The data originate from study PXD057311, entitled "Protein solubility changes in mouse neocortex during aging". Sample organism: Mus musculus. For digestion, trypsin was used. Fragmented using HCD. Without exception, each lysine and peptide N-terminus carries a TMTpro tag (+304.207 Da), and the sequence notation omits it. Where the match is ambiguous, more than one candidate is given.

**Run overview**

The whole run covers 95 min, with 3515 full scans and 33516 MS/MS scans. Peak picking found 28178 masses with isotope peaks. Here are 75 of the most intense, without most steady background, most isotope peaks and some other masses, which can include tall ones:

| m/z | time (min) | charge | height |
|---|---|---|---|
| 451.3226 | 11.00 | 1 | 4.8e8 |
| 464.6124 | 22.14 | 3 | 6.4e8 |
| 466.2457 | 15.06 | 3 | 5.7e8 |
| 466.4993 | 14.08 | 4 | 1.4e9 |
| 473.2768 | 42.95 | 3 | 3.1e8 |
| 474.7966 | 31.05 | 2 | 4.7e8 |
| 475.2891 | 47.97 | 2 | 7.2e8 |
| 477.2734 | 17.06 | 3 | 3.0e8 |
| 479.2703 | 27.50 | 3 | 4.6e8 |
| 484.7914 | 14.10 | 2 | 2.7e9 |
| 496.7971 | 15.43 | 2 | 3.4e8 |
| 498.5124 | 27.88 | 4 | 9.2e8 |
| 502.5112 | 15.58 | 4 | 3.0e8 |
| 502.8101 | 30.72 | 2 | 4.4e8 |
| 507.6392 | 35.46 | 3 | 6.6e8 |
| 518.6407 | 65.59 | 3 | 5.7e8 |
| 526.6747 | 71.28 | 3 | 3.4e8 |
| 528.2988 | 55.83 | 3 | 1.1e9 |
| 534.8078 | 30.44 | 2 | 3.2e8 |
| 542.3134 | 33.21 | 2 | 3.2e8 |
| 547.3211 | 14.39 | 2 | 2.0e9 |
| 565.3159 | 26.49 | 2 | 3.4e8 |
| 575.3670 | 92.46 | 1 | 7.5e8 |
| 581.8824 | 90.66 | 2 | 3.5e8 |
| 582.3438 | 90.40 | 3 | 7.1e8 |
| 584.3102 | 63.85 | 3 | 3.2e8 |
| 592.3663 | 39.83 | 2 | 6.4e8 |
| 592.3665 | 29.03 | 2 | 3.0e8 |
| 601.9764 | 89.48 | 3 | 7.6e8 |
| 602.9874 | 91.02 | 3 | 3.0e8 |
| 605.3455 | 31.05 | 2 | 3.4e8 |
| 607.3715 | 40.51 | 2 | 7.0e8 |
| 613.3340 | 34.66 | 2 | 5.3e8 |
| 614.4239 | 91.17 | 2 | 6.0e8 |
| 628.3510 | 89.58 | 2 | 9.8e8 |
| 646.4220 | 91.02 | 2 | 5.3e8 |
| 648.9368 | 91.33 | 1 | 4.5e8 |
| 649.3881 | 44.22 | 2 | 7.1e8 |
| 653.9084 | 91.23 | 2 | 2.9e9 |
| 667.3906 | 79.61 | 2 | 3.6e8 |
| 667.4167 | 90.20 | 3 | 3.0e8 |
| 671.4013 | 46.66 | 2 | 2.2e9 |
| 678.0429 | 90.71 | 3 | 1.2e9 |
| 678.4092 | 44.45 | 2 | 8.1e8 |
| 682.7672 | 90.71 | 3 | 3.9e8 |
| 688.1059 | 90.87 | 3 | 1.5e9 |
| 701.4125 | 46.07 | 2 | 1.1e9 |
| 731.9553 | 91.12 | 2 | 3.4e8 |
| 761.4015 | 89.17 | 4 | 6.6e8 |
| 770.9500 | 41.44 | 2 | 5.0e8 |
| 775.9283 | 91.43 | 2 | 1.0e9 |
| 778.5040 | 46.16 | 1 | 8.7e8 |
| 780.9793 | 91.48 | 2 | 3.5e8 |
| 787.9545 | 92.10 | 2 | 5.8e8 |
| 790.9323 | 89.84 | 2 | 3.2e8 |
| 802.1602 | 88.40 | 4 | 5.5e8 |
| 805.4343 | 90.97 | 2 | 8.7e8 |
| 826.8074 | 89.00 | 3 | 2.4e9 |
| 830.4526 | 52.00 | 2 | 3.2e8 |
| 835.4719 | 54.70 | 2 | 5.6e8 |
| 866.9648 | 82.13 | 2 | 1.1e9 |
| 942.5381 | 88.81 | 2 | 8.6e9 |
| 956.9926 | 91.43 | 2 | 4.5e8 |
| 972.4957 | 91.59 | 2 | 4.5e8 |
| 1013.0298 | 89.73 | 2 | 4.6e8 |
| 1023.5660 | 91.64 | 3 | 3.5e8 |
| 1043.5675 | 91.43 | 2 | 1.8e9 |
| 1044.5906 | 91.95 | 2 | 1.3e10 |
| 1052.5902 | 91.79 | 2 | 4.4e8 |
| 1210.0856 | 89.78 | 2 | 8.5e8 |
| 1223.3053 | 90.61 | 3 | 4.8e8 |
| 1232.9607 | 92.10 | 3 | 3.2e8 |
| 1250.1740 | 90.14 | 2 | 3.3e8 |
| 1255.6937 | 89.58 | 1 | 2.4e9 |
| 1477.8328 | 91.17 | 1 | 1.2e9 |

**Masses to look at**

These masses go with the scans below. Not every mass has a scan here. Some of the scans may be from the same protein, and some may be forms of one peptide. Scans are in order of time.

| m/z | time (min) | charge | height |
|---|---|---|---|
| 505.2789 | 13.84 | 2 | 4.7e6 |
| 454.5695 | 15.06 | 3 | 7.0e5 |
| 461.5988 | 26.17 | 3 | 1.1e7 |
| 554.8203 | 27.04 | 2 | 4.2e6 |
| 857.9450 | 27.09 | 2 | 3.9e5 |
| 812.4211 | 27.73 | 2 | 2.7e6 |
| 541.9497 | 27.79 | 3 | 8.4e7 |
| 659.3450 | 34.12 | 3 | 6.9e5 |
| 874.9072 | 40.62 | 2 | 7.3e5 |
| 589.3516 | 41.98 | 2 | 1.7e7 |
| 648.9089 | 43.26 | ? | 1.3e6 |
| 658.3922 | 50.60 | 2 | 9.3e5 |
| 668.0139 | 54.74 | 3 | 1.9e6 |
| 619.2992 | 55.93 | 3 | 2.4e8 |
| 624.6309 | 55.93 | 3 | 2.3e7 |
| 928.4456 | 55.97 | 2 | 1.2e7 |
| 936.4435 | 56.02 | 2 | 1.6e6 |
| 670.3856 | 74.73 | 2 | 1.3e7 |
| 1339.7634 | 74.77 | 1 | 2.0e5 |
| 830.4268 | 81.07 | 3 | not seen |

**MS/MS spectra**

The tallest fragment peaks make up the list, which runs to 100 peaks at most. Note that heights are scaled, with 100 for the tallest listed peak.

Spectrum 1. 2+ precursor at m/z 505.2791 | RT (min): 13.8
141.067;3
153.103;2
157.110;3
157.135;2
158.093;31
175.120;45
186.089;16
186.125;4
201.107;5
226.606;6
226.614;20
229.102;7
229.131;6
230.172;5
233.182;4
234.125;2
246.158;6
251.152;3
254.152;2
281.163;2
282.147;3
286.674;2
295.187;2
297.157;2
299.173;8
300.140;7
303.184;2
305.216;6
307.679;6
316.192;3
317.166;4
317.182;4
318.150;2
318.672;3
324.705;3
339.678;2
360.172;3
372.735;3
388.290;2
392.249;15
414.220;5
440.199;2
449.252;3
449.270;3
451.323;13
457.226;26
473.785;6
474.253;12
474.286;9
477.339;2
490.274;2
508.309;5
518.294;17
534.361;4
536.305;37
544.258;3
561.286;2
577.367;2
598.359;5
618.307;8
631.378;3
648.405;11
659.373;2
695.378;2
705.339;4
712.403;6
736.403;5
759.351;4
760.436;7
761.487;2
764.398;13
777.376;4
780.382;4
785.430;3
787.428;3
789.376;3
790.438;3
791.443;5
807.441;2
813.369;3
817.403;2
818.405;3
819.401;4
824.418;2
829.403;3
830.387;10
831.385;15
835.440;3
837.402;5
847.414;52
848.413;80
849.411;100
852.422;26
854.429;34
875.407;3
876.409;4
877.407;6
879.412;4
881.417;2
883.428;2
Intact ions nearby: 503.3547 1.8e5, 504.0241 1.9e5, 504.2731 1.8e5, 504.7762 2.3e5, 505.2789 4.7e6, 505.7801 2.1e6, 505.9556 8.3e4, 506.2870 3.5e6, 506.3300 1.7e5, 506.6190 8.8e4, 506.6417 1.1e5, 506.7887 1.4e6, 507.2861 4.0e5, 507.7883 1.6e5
What each peak is: {"157.110": "y1-18", "158.093": "y1-17", "175.120": "y1", "229.131": "y2-17", "246.158": "y2", "300.140": "int. PMA", "305.216": "tag ion", "360.172": "y3-17", "392.249": "b1", "449.270": "b2", "457.226": "y4-17", "474.253": "y4", "508.309": "a3", "518.294": "b3-18", "536.305": "b3", "544.258": "y5-17", "561.286": "y5", "618.307": "y6", "736.403": "a5", "764.398": "b5", "807.441": "a6", "835.440": "b6"}
Hits: {"SGSPMAR": "good"}
From: Myelin basic protein (Mbp, P04370)

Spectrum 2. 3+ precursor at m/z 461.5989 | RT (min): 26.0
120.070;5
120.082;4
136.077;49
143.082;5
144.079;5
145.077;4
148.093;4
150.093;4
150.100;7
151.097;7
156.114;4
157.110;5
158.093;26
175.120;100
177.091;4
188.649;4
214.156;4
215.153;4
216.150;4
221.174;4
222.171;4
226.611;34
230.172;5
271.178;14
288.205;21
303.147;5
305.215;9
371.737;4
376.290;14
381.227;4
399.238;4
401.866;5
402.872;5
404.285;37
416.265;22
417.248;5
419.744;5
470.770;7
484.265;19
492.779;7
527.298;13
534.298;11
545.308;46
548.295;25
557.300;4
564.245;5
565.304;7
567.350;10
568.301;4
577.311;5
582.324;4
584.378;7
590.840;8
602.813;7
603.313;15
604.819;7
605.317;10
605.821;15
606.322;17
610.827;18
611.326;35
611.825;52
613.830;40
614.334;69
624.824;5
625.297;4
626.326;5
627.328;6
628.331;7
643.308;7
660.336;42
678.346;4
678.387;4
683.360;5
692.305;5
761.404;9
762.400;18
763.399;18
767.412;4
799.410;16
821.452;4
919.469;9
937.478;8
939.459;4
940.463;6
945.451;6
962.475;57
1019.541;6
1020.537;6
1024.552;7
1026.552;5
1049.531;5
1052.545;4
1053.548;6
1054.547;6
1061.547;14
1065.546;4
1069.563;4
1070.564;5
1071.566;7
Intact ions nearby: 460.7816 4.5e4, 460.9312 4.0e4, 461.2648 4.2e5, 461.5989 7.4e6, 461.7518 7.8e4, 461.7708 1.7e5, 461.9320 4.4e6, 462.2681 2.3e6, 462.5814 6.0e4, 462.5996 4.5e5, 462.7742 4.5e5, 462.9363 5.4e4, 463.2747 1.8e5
What each peak is: {"136.077": "Y immonium", "157.110": "y1-18", "158.093": "y1-17", "175.120": "y1", "271.178": "y2-17", "288.205": "y2", "305.215": "tag ion", "376.290": "a1", "399.238": "y3-17", "404.285": "b1", "416.265": "y3", "419.744": "b4^2", "484.265": "b5^2", "527.298": "y4-18", "545.308": "y4", "548.295": "b6^2", "564.245": "int. YRDE", "567.350": "b2", "643.308": "y5-17", "660.336": "y5", "799.410": "y6-17", "821.452": "b4-17", "962.475": "y7-17"}
Hits: {"VYRDEQLR": "firm"}
From: DnaJ homolog subfamily B member 14 (Dnajb14, Q149L6)

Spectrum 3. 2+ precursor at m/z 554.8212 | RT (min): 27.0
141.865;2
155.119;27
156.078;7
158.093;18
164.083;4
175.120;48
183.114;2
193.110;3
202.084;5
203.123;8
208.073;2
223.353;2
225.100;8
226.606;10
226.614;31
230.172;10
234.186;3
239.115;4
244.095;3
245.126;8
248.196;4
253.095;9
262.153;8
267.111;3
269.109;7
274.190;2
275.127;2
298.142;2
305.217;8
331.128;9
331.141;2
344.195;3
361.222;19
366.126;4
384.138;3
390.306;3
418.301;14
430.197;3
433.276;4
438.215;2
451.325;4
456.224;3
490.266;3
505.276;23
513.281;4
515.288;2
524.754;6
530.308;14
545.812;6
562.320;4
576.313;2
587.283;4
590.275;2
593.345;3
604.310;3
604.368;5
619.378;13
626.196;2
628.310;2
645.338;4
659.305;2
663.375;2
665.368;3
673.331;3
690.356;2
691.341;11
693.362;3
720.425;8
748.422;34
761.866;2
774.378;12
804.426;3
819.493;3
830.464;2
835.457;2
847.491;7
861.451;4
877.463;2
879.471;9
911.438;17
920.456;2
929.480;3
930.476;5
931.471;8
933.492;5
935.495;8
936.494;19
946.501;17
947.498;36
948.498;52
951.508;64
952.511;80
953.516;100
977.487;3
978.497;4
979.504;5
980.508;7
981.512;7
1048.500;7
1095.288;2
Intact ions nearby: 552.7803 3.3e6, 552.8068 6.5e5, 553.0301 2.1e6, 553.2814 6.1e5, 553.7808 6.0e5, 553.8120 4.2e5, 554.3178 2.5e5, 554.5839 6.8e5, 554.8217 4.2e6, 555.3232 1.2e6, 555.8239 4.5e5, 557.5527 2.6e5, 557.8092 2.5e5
What each peak is: {"158.093": "y1-17", "175.120": "y1", "245.126": "y2-17", "262.153": "y2", "305.217": "tag ion", "331.128": "int. SNE", "344.195": "y3-17", "361.222": "y3", "390.306": "a1", "418.301": "b1", "430.197": "int. SNEV", "490.266": "y4", "545.812": "parent-18^2", "587.283": "y5-17", "604.310": "y5", "619.378": "b3", "673.331": "y6-18", "691.341": "y6", "720.425": "a4", "748.422": "b4", "819.493": "a5", "830.464": "b5-17", "847.491": "b5"}
Hits: {"LSNEVSR": "firm"}
From: Thyroid hormone receptor interactor 11 (Trip11, B2RY51)

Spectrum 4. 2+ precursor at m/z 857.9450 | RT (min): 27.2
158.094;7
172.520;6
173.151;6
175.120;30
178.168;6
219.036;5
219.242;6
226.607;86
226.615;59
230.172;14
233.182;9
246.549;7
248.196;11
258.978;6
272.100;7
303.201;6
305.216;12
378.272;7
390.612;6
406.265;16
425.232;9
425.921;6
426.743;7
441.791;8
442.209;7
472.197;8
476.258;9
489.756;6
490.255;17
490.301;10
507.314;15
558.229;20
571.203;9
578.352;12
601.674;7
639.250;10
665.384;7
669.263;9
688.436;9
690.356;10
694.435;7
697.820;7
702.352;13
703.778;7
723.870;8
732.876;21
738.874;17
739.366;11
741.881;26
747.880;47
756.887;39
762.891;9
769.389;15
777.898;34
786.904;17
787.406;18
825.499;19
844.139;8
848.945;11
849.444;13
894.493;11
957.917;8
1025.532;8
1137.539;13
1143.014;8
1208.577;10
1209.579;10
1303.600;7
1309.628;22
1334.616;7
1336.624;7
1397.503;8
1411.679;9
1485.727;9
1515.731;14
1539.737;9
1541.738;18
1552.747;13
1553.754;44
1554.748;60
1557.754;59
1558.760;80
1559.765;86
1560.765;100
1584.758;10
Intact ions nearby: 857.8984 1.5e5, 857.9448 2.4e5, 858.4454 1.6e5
What each peak is: {"158.094": "y1-17", "175.120": "y1", "305.216": "tag ion", "378.272": "a1", "406.265": "b1", "507.314": "b2", "578.352": "b3", "665.384": "b4", "690.356": "y6", "848.945": "parent-18^2", "849.444": "parent-18^2 M+1", "894.493": "b6", "1025.532": "b7", "1137.539": "y10", "1208.577": "y11", "1209.579": "y11 M+1", "1309.628": "y12"}
Hits: {"TTASTQMNVQSSR": "good"}
From: Kinesin-like protein KIF21A (Kif21a, Q9QXL2) (or a close relative)

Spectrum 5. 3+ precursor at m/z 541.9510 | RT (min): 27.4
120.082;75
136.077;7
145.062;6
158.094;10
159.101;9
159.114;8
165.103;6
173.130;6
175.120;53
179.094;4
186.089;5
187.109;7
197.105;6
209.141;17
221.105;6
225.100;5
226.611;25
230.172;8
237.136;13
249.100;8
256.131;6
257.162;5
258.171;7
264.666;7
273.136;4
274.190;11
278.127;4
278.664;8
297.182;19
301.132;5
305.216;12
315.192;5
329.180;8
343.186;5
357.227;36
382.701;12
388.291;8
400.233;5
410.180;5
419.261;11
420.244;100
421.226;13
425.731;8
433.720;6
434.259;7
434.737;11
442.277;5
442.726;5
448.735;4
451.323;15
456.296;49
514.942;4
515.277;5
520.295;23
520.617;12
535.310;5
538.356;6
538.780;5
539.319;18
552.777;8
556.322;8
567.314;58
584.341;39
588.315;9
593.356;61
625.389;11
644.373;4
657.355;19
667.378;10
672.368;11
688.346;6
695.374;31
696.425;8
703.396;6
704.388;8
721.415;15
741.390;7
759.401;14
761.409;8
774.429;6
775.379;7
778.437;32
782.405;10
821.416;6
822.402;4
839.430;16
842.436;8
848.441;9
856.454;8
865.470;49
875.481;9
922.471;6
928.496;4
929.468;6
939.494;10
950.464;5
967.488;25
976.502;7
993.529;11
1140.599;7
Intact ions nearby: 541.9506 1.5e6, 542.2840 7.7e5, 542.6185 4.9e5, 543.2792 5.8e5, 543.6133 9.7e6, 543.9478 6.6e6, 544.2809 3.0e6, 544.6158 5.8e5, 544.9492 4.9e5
What each peak is: {"120.082": "F immonium", "158.094": "y1-17", "175.120": "y1", "257.162": "y2-17", "274.190": "y2", "297.182": "y5-64^2", "305.216": "tag ion", "329.180": "y5^2", "357.227": "y3-64", "410.180": "int. SGQH", "420.244": "b1", "421.226": "y3", "456.296": "y4-64", "520.295": "y4", "520.617": "parent-64^3", "539.319": "a2", "552.777": "b7^2", "567.314": "b2", "593.356": "y5-64", "657.355": "y5", "667.378": "a3", "695.374": "b3", "721.415": "y6-64", "778.437": "y7-64", "782.405": "b4", "821.416": "b5-18", "822.402": "b5-17", "839.430": "b5", "842.436": "y7", "865.470": "y8-64", "929.468": "y8", "939.494": "a6", "950.464": "b6-17", "967.488": "b6", "993.529": "y9-64", "1140.599": "y10-64"}
Hits: {"DFQSGQHVM[+15.9949]VR": "firm"}
From: Vesicle-fusing ATPase (Nsf, P46460)

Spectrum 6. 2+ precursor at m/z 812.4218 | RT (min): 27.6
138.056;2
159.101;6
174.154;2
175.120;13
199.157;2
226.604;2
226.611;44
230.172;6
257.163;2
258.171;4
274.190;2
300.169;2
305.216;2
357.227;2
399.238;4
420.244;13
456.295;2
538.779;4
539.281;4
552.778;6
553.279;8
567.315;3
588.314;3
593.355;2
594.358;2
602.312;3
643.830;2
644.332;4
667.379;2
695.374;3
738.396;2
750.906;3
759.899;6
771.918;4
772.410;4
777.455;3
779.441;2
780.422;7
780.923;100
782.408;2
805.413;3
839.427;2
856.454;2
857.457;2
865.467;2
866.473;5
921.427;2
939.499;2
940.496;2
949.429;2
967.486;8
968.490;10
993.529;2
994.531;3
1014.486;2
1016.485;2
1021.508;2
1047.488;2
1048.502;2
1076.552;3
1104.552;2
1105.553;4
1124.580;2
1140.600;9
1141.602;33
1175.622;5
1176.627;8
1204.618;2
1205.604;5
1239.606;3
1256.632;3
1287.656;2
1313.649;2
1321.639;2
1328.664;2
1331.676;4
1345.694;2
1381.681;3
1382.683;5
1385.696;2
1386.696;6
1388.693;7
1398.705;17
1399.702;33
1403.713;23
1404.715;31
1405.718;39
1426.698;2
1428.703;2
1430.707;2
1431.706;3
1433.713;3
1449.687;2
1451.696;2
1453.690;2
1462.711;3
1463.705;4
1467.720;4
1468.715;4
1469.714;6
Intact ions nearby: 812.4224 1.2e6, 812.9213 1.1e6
The same neutral mass as scan 5, at another charge and at about the same time. Recurring here: that scan's b2, b3, b4, b5, b6, b7^2, y1 and y2.
What each peak is: {"175.120": "y1", "257.163": "y2-17", "274.190": "y2", "305.216": "tag ion", "357.227": "y3-64", "420.244": "b1", "456.295": "y4-64", "552.778": "b7^2", "553.279": "b7^2 M+1", "567.315": "b2", "593.355": "y5-64", "602.312": "b8^2", "667.379": "a3", "695.374": "b3", "780.422": "parent-64^2", "782.408": "b4", "839.427": "b5", "865.467": "y8-64", "939.499": "a6", "940.496": "a6 M+1", "967.486": "b6", "993.529": "y9-64", "1076.552": "a7", "1104.552": "b7", "1140.600": "y10-64", "1431.706": "b10-18"}
Hits: {"DFQSGQHVM[+15.9949]VR": "good"}
From: Vesicle-fusing ATPase (Nsf, P46460)

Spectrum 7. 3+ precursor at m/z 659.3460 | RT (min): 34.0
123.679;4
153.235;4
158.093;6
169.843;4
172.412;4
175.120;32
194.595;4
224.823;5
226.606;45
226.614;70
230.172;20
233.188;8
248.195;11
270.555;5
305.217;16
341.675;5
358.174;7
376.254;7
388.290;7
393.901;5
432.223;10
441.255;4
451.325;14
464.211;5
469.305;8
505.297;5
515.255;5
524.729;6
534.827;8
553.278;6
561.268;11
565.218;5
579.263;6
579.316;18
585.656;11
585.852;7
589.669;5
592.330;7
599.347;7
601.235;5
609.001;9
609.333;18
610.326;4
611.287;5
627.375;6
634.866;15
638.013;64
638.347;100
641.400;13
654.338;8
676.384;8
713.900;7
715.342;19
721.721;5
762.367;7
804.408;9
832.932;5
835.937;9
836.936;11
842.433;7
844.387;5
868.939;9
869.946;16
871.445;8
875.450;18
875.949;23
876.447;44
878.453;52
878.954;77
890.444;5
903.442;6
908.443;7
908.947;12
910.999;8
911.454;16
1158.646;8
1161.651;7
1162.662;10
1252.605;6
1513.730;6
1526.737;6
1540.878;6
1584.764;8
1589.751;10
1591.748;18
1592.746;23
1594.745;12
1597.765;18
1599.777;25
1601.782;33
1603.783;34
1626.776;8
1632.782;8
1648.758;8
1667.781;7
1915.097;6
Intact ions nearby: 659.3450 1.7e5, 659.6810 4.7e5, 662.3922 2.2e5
What each peak is: {"158.093": "y1-17", "175.120": "y1", "305.217": "tag ion", "376.254": "b1", "432.223": "y3", "469.305": "b3^2", "505.297": "b2", "534.827": "b4^2", "561.268": "y4", "599.347": "b5^2", "634.866": "b6^2", "638.013": "parent-64^3", "638.347": "parent-64^3 M+1", "715.342": "y6-64", "836.936": "b9^2", "844.387": "y7-64"}
Hits: {"AEKMEAM[+15.9949]EQER": "good"}
From: Rabphilin-3A (Rph3a, P47708)

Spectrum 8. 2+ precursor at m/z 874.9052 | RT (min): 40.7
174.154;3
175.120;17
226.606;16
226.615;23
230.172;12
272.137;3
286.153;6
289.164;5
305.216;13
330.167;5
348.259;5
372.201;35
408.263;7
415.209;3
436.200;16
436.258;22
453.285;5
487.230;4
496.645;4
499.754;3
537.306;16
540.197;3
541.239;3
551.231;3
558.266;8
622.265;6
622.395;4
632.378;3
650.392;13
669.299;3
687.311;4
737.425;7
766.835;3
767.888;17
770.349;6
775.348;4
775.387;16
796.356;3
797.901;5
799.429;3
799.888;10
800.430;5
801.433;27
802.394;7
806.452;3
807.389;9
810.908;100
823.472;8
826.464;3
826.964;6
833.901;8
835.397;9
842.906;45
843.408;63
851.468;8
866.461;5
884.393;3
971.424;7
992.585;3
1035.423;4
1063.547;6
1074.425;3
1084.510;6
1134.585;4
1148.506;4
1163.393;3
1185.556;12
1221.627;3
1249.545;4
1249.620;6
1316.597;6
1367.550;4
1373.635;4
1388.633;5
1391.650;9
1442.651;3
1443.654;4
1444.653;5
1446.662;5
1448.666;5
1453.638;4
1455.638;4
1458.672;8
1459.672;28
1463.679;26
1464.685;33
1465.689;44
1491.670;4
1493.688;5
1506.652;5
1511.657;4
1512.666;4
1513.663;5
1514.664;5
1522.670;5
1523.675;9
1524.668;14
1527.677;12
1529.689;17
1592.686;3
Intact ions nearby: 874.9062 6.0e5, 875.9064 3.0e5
What each peak is: {"175.120": "y1", "272.137": "y2-17", "289.164": "y2", "305.216": "tag ion", "372.201": "y3-64", "408.263": "a1", "436.200": "y3", "436.258": "b1", "487.230": "y4-64", "537.306": "b2", "551.231": "y4", "558.266": "y5-64", "622.265": "y5", "622.395": "a3", "632.378": "b3-18", "650.392": "b3", "687.311": "y6-64", "737.425": "b4", "823.472": "a5", "842.906": "parent-64^2", "843.408": "parent-64^2 M+1", "851.468": "b5", "1035.423": "y9-64", "1063.547": "b7-64", "1134.585": "b8-64", "1148.506": "y10-64", "1249.620": "b9-64", "1442.651": "b10-18", "1443.654": "b10-18 M+1", "1444.653": "b10-18 M+2"}
Hits: {"MTISNM[+15.9949]EADM[+15.9949]NR": "good"}
From: Kinesin-like protein KIF21A (Kif21a, Q9QXL2)

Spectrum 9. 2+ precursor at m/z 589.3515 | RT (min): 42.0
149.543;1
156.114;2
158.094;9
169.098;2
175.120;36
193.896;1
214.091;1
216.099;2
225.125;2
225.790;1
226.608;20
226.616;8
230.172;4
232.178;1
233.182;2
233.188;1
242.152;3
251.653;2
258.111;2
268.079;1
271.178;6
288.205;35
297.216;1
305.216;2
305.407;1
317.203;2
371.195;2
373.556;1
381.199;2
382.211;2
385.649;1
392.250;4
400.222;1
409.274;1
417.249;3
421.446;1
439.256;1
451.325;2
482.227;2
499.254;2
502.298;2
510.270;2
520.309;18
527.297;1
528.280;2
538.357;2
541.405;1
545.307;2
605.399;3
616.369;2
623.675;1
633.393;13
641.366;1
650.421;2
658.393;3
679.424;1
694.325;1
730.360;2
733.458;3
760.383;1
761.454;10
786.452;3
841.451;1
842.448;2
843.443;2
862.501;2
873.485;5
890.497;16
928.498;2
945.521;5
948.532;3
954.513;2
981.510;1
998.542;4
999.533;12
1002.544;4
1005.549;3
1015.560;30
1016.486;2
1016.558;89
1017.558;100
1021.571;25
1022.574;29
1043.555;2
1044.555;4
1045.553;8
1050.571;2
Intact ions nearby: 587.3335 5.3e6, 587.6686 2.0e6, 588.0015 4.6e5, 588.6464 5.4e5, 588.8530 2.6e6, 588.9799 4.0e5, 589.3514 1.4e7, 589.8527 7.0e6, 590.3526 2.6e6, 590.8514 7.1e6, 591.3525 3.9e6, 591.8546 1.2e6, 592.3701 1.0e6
What each peak is: {"158.094": "y1-17", "175.120": "y1", "271.178": "y2-17", "288.205": "y2", "305.216": "tag ion", "371.195": "int. LQE", "392.250": "b1", "400.222": "y3-17", "417.249": "y3", "499.254": "int. QLQE", "502.298": "b2-18", "520.309": "b2", "527.297": "y4-18", "528.280": "y4-17", "545.307": "y4", "605.399": "a3", "616.369": "b3-17", "633.393": "b3", "641.366": "y5-17", "658.393": "y5", "733.458": "a4", "761.454": "b4", "786.452": "y6", "862.501": "a5", "890.497": "b5"}
Hits: {"SQLQELR": "firm"}
From: RasGEF domain family, member 1A (Rasgef1a, A0A0N4SVR5)

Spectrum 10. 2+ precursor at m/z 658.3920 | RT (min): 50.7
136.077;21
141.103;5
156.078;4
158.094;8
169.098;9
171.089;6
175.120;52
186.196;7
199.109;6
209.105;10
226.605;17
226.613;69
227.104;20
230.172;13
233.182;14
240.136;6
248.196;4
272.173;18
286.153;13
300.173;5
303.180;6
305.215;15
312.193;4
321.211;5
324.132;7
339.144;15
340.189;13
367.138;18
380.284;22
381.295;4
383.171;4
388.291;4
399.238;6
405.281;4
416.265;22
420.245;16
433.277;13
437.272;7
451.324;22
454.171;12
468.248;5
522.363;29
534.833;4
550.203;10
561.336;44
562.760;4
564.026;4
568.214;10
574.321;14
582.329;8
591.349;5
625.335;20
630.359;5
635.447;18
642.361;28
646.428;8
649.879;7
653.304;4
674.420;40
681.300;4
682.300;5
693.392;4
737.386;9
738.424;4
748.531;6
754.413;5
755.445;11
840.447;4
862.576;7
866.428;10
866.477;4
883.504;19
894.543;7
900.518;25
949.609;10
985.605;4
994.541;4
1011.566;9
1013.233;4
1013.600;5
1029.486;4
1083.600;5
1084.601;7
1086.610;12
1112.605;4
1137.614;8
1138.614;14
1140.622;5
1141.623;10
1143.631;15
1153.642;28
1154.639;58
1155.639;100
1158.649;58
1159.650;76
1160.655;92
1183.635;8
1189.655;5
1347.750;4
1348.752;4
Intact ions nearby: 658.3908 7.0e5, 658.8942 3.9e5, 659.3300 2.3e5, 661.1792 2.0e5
What each peak is: {"158.094": "y1-17", "175.120": "y1", "286.153": "y2-17", "303.180": "y2", "305.215": "tag ion", "340.189": "int. LPE", "399.238": "y3-17", "405.281": "a1", "416.265": "y3", "433.277": "b1", "468.248": "int. QLPE", "561.336": "b2", "625.335": "y5-17", "642.361": "y5", "646.428": "a3", "649.879": "parent-17^2", "674.420": "b3", "738.424": "y6-17", "755.445": "y6", "866.477": "y7-17", "883.504": "y7", "900.518": "b5", "985.605": "a6", "1013.600": "b6"}
Hits: {"QQLPEIQR": "firm"}
From: Putative ATP-dependent RNA helicase DHX57 (Dhx57, Q6P5D3)

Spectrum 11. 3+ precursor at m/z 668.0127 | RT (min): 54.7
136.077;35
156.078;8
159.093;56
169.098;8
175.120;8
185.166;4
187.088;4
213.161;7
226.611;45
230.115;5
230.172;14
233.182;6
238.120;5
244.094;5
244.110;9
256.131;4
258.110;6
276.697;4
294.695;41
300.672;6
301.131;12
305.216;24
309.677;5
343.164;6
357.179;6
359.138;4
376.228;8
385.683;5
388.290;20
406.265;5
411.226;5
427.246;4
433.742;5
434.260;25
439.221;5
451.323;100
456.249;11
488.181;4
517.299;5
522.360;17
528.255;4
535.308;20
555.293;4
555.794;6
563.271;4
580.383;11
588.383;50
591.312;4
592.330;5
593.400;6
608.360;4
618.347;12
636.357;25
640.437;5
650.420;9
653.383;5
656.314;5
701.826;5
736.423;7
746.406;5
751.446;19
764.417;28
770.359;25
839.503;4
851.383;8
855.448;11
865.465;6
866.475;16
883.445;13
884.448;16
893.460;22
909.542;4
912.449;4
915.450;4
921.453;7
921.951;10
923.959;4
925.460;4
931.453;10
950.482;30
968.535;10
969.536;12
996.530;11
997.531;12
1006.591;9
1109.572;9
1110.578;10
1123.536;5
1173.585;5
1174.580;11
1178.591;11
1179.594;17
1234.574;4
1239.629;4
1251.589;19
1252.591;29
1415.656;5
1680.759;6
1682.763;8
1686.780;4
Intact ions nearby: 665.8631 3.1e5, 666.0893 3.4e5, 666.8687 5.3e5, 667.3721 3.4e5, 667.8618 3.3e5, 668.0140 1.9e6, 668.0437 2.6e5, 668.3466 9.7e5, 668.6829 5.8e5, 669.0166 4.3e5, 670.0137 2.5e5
What each peak is: {"136.077": "Y immonium", "159.093": "W immonium", "230.115": "int. TQ", "244.110": "int. GW", "258.110": "int. QE", "294.695": "y2^2", "301.131": "int. YH", "305.216": "tag ion", "359.138": "int. GWD", "376.228": "y3^2", "406.265": "a1", "433.742": "y4^2", "434.260": "b1", "451.323": "y1", "488.181": "int. EGWD", "517.299": "b2-18", "535.308": "b2", "555.293": "y6^2", "588.383": "y2", "608.360": "a3", "618.347": "b3-18", "636.357": "b3", "736.423": "a4", "746.406": "b4-18", "751.446": "y3", "764.417": "b4", "865.465": "a5", "866.475": "y4", "893.460": "b5", "950.482": "b6", "1109.572": "y6", "1110.578": "y6 M+1", "1234.574": "b8-17", "1251.589": "b8"}
Hits: {"ETTQEGWDYHK": "firm"}
From: A-kinase anchor protein SPHKAP (Sphkap, Q6NSW3)

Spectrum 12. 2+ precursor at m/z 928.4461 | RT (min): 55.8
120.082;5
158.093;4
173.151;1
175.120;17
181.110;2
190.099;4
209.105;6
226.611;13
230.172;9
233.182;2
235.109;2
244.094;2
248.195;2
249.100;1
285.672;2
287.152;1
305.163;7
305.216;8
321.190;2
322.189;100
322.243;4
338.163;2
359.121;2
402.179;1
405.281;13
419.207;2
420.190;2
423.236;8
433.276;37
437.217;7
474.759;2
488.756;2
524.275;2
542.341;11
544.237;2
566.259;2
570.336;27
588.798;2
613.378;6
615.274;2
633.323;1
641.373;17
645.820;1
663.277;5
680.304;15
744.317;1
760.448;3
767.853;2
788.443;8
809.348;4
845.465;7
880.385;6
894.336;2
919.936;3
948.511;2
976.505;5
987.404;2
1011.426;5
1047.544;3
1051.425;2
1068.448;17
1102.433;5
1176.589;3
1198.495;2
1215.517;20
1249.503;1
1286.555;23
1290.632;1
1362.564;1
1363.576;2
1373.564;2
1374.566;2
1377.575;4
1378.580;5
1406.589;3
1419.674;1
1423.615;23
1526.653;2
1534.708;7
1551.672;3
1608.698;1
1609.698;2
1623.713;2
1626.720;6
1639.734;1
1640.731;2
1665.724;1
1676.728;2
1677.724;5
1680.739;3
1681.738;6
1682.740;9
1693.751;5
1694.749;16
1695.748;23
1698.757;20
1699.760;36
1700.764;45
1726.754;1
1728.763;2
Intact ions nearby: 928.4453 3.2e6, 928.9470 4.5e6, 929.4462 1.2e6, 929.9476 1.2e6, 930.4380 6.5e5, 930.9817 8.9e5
What each peak is: {"120.082": "F immonium", "158.093": "y1-17", "175.120": "y1", "181.110": "int. HA-28", "209.105": "int. HA", "244.094": "int. EN", "305.163": "y2-17", "305.216": "tag ion", "322.189": "y2", "359.121": "int. NED", "405.281": "a1", "419.207": "y3-18", "420.190": "y3-17", "433.276": "b1", "437.217": "y3", "488.756": "b6^2", "524.275": "b7^2", "542.341": "a2", "566.259": "y4", "570.336": "b2", "588.798": "b8^2", "613.378": "a3", "641.373": "b3", "645.820": "b9^2", "663.277": "y5-17", "680.304": "y5", "760.448": "a4", "767.853": "b11^2", "788.443": "b4", "809.348": "y6", "845.465": "b5", "880.385": "y7", "919.936": "parent-17^2", "948.511": "a6", "976.505": "b6", "1011.426": "y8", "1047.544": "b7", "1051.425": "y9-17", "1068.448": "y9", "1176.589": "b8", "1198.495": "y10-17", "1215.517": "y10", "1286.555": "y11", "1290.632": "b9", "1406.589": "y12-17", "1419.674": "b10", "1423.615": "y12", "1534.708": "b11"}
Hits: {"QHAFGMAENEDFR": "firm"}
From: Synapsin-2 (Syn2, Q64332)

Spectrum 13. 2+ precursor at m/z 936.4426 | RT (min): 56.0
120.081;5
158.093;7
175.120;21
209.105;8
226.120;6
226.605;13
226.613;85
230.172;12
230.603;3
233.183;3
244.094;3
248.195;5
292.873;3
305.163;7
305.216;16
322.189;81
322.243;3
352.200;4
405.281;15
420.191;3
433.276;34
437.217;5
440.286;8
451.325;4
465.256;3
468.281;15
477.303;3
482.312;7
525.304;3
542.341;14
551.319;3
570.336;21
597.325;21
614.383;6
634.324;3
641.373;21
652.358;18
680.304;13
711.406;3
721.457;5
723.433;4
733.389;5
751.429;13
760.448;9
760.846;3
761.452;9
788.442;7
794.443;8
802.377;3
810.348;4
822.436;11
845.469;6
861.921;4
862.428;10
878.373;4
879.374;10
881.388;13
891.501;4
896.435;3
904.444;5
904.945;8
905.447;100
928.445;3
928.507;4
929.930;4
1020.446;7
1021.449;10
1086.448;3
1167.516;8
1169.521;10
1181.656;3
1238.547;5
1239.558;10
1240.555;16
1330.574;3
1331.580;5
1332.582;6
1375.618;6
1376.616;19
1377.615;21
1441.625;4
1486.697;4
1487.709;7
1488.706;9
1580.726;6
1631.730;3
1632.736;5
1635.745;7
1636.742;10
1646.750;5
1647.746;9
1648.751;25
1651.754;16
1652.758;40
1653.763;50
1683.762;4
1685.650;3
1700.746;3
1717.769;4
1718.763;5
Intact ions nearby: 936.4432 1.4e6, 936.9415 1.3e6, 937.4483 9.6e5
Against scan 12, the neutral mass is about 15.99 Da heavier. Recurring here: that scan's b2, b3, b4, b5, y1, y2, y3 and y5.
What each peak is: {"120.081": "F immonium", "158.093": "y1-17", "175.120": "y1", "305.163": "y2-17", "305.216": "tag ion", "322.189": "y2", "405.281": "a1", "420.191": "y3-17", "433.276": "b1", "437.217": "y3", "542.341": "a2", "570.336": "b2", "641.373": "b3", "680.304": "y5", "760.448": "a4", "788.442": "b4", "845.469": "b5", "904.444": "parent-64^2", "904.945": "parent-64^2 M+1", "928.507": "b6-64", "1020.446": "y9-64", "1167.516": "y10-64", "1238.547": "y11-64", "1375.618": "y12-64", "1486.697": "b11-64", "1487.709": "b11-64 M+1", "1488.706": "b11-64 M+2"}
Hits: {"QHAFGM[+15.9949]AENEDFR": "firm"}
From: Synapsin-2 (Syn2, Q64332)

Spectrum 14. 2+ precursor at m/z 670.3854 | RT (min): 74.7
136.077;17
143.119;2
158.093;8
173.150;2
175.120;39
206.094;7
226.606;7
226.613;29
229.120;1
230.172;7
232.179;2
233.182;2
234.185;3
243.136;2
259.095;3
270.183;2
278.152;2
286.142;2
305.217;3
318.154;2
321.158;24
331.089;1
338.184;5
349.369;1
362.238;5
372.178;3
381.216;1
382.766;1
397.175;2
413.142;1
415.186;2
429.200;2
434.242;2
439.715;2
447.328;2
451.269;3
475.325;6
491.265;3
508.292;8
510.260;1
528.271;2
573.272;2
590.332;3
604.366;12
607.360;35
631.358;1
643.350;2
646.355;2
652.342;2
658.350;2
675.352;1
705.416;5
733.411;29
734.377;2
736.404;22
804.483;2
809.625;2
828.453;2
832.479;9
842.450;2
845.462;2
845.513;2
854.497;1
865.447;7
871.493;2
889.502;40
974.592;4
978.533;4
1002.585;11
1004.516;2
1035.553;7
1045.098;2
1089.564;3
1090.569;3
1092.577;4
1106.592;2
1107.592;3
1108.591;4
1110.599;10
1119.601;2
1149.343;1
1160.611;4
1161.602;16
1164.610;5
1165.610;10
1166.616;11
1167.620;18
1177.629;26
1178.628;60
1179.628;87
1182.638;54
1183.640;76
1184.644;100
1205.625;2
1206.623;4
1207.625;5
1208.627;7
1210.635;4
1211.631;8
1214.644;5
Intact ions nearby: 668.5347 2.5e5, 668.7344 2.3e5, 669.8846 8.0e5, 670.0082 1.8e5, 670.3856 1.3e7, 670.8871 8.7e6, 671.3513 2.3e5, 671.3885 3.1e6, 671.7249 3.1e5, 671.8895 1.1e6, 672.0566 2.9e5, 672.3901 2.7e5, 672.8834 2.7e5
What each peak is: {"136.077": "Y immonium", "158.093": "y1-17", "175.120": "y1", "270.183": "int. VGI", "286.142": "int. EVG", "305.217": "tag ion", "321.158": "y2-17", "338.184": "y2", "362.238": "b1", "372.178": "int. IEE", "415.186": "int. EEVG", "434.242": "y3-17", "447.328": "a2", "451.269": "y3", "475.325": "b2", "491.265": "y4-17", "508.292": "y4", "590.332": "y5-17", "604.366": "b3", "607.360": "y5", "705.416": "a4", "733.411": "b4", "736.404": "y6", "804.483": "a5", "832.479": "b5", "865.447": "y7", "871.493": "b6-18", "889.502": "b6", "974.592": "a7", "978.533": "y8", "1002.585": "b7"}
Hits: {"GIEEVGIYR": "firm"}
From: Active breakpoint cluster region-related protein (Abr, Q5SSL4)

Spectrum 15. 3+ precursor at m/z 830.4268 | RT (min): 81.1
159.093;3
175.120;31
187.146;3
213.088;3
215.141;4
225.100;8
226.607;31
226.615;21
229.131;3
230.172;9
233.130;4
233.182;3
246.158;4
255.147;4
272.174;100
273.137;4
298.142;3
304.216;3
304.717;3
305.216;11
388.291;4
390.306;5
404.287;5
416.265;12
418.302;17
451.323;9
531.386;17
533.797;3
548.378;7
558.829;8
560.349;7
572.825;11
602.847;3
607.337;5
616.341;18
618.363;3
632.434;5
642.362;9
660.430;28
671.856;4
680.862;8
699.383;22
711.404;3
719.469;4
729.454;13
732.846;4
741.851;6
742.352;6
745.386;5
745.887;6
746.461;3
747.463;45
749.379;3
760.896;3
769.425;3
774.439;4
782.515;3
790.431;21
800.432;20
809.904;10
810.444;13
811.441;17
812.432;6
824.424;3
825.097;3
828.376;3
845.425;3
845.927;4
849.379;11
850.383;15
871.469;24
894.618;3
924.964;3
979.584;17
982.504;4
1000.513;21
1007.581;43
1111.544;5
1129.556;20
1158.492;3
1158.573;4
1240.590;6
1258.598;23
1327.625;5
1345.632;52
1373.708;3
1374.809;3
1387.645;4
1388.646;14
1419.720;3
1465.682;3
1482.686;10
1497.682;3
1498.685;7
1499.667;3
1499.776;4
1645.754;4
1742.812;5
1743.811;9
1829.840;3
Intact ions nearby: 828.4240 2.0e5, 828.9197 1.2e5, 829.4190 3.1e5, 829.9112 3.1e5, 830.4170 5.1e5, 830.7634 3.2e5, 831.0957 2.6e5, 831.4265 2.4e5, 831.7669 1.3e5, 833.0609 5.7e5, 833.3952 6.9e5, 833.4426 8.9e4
What each peak is: {"175.120": "y1", "225.100": "int. HS", "229.131": "y2-17", "246.158": "y2", "298.142": "int. PEA", "305.216": "tag ion", "390.306": "a1", "416.265": "y4", "418.302": "b1", "531.386": "b2", "572.825": "b7^2", "607.337": "b8-18^2", "616.341": "b8^2", "632.434": "a3", "642.362": "y6", "660.430": "b3", "671.856": "b9-18^2", "680.862": "b9^2", "699.383": "y7", "719.469": "a4", "729.454": "b4-18", "732.846": "y14-18^2", "741.851": "y14^2", "742.352": "y14^2 M+1", "745.386": "b10^2", "745.887": "b10^2 M+1", "747.463": "b4", "800.432": "y8", "809.904": "b11^2", "824.424": "parent-18^3", "845.425": "b12^2", "845.927": "b12^2 M+1", "871.469": "y9", "979.584": "a6", "982.504": "y10-18", "1000.513": "y10", "1007.581": "b6", "1111.544": "y11-18", "1129.556": "y11", "1240.590": "y12-18", "1258.598": "y12", "1327.625": "y13-18", "1345.632": "y13", "1482.686": "y14", "1645.754": "y15", "1742.812": "y16", "1743.811": "y16 M+1", "1829.840": "y17"}
Hits: {"LLESPYHSEEEATGPEAVAR": "firm"}
From: Protein adenylyltransferase SelO, mitochondrial (Selenoo, Q9DBC0)

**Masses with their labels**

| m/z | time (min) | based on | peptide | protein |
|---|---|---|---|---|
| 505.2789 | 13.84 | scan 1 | SGSPMAR | Mbp |
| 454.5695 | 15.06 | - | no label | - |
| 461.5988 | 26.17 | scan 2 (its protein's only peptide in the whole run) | VYRDEQLR | Dnajb14 (rests on one peptide) |
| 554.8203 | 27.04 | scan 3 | LSNEVSR | Trip11 |
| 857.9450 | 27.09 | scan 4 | TTASTQMNVQSSR | Kif21a (or a close relative) |
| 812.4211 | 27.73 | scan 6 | DFQSGQHVM[+15.9949]VR | Nsf |
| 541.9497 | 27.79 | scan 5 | DFQSGQHVM[+15.9949]VR | Nsf |
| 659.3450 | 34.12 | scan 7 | AEKMEAM[+15.9949]EQER | Rph3a |
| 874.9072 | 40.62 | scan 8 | MTISNM[+15.9949]EADM[+15.9949]NR | Kif21a |
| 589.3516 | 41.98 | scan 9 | SQLQELR | Rasgef1a |
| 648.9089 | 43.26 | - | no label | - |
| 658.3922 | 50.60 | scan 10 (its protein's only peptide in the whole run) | QQLPEIQR | Dhx57 (rests on one peptide) |
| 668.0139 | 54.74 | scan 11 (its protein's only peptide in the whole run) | ETTQEGWDYHK | Sphkap (rests on one peptide) |
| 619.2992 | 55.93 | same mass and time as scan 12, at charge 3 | QHAFGMAENEDFR | Syn2 |
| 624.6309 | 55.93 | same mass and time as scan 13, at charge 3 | QHAFGM[+15.9949]AENEDFR | Syn2 |
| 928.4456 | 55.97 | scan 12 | QHAFGMAENEDFR | Syn2 |
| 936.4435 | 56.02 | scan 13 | QHAFGM[+15.9949]AENEDFR | Syn2 |
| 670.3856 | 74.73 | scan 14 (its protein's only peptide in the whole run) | GIEEVGIYR | Abr (rests on one peptide) |
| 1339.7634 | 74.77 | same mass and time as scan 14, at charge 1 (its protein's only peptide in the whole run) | GIEEVGIYR | Abr (rests on one peptide) |
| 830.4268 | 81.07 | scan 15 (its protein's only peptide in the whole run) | LLESPYHSEEEATGPEAVAR | Selenoo (rests on one peptide) |

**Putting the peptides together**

- Scans 4 and 8: 2 peptides of Kinesin-like protein KIF21A (Kif21a, Q9QXL2). These scans cover residues 213-225 and 940-951 of its 1672 residues. 1 of the peptides could also come from a close relative.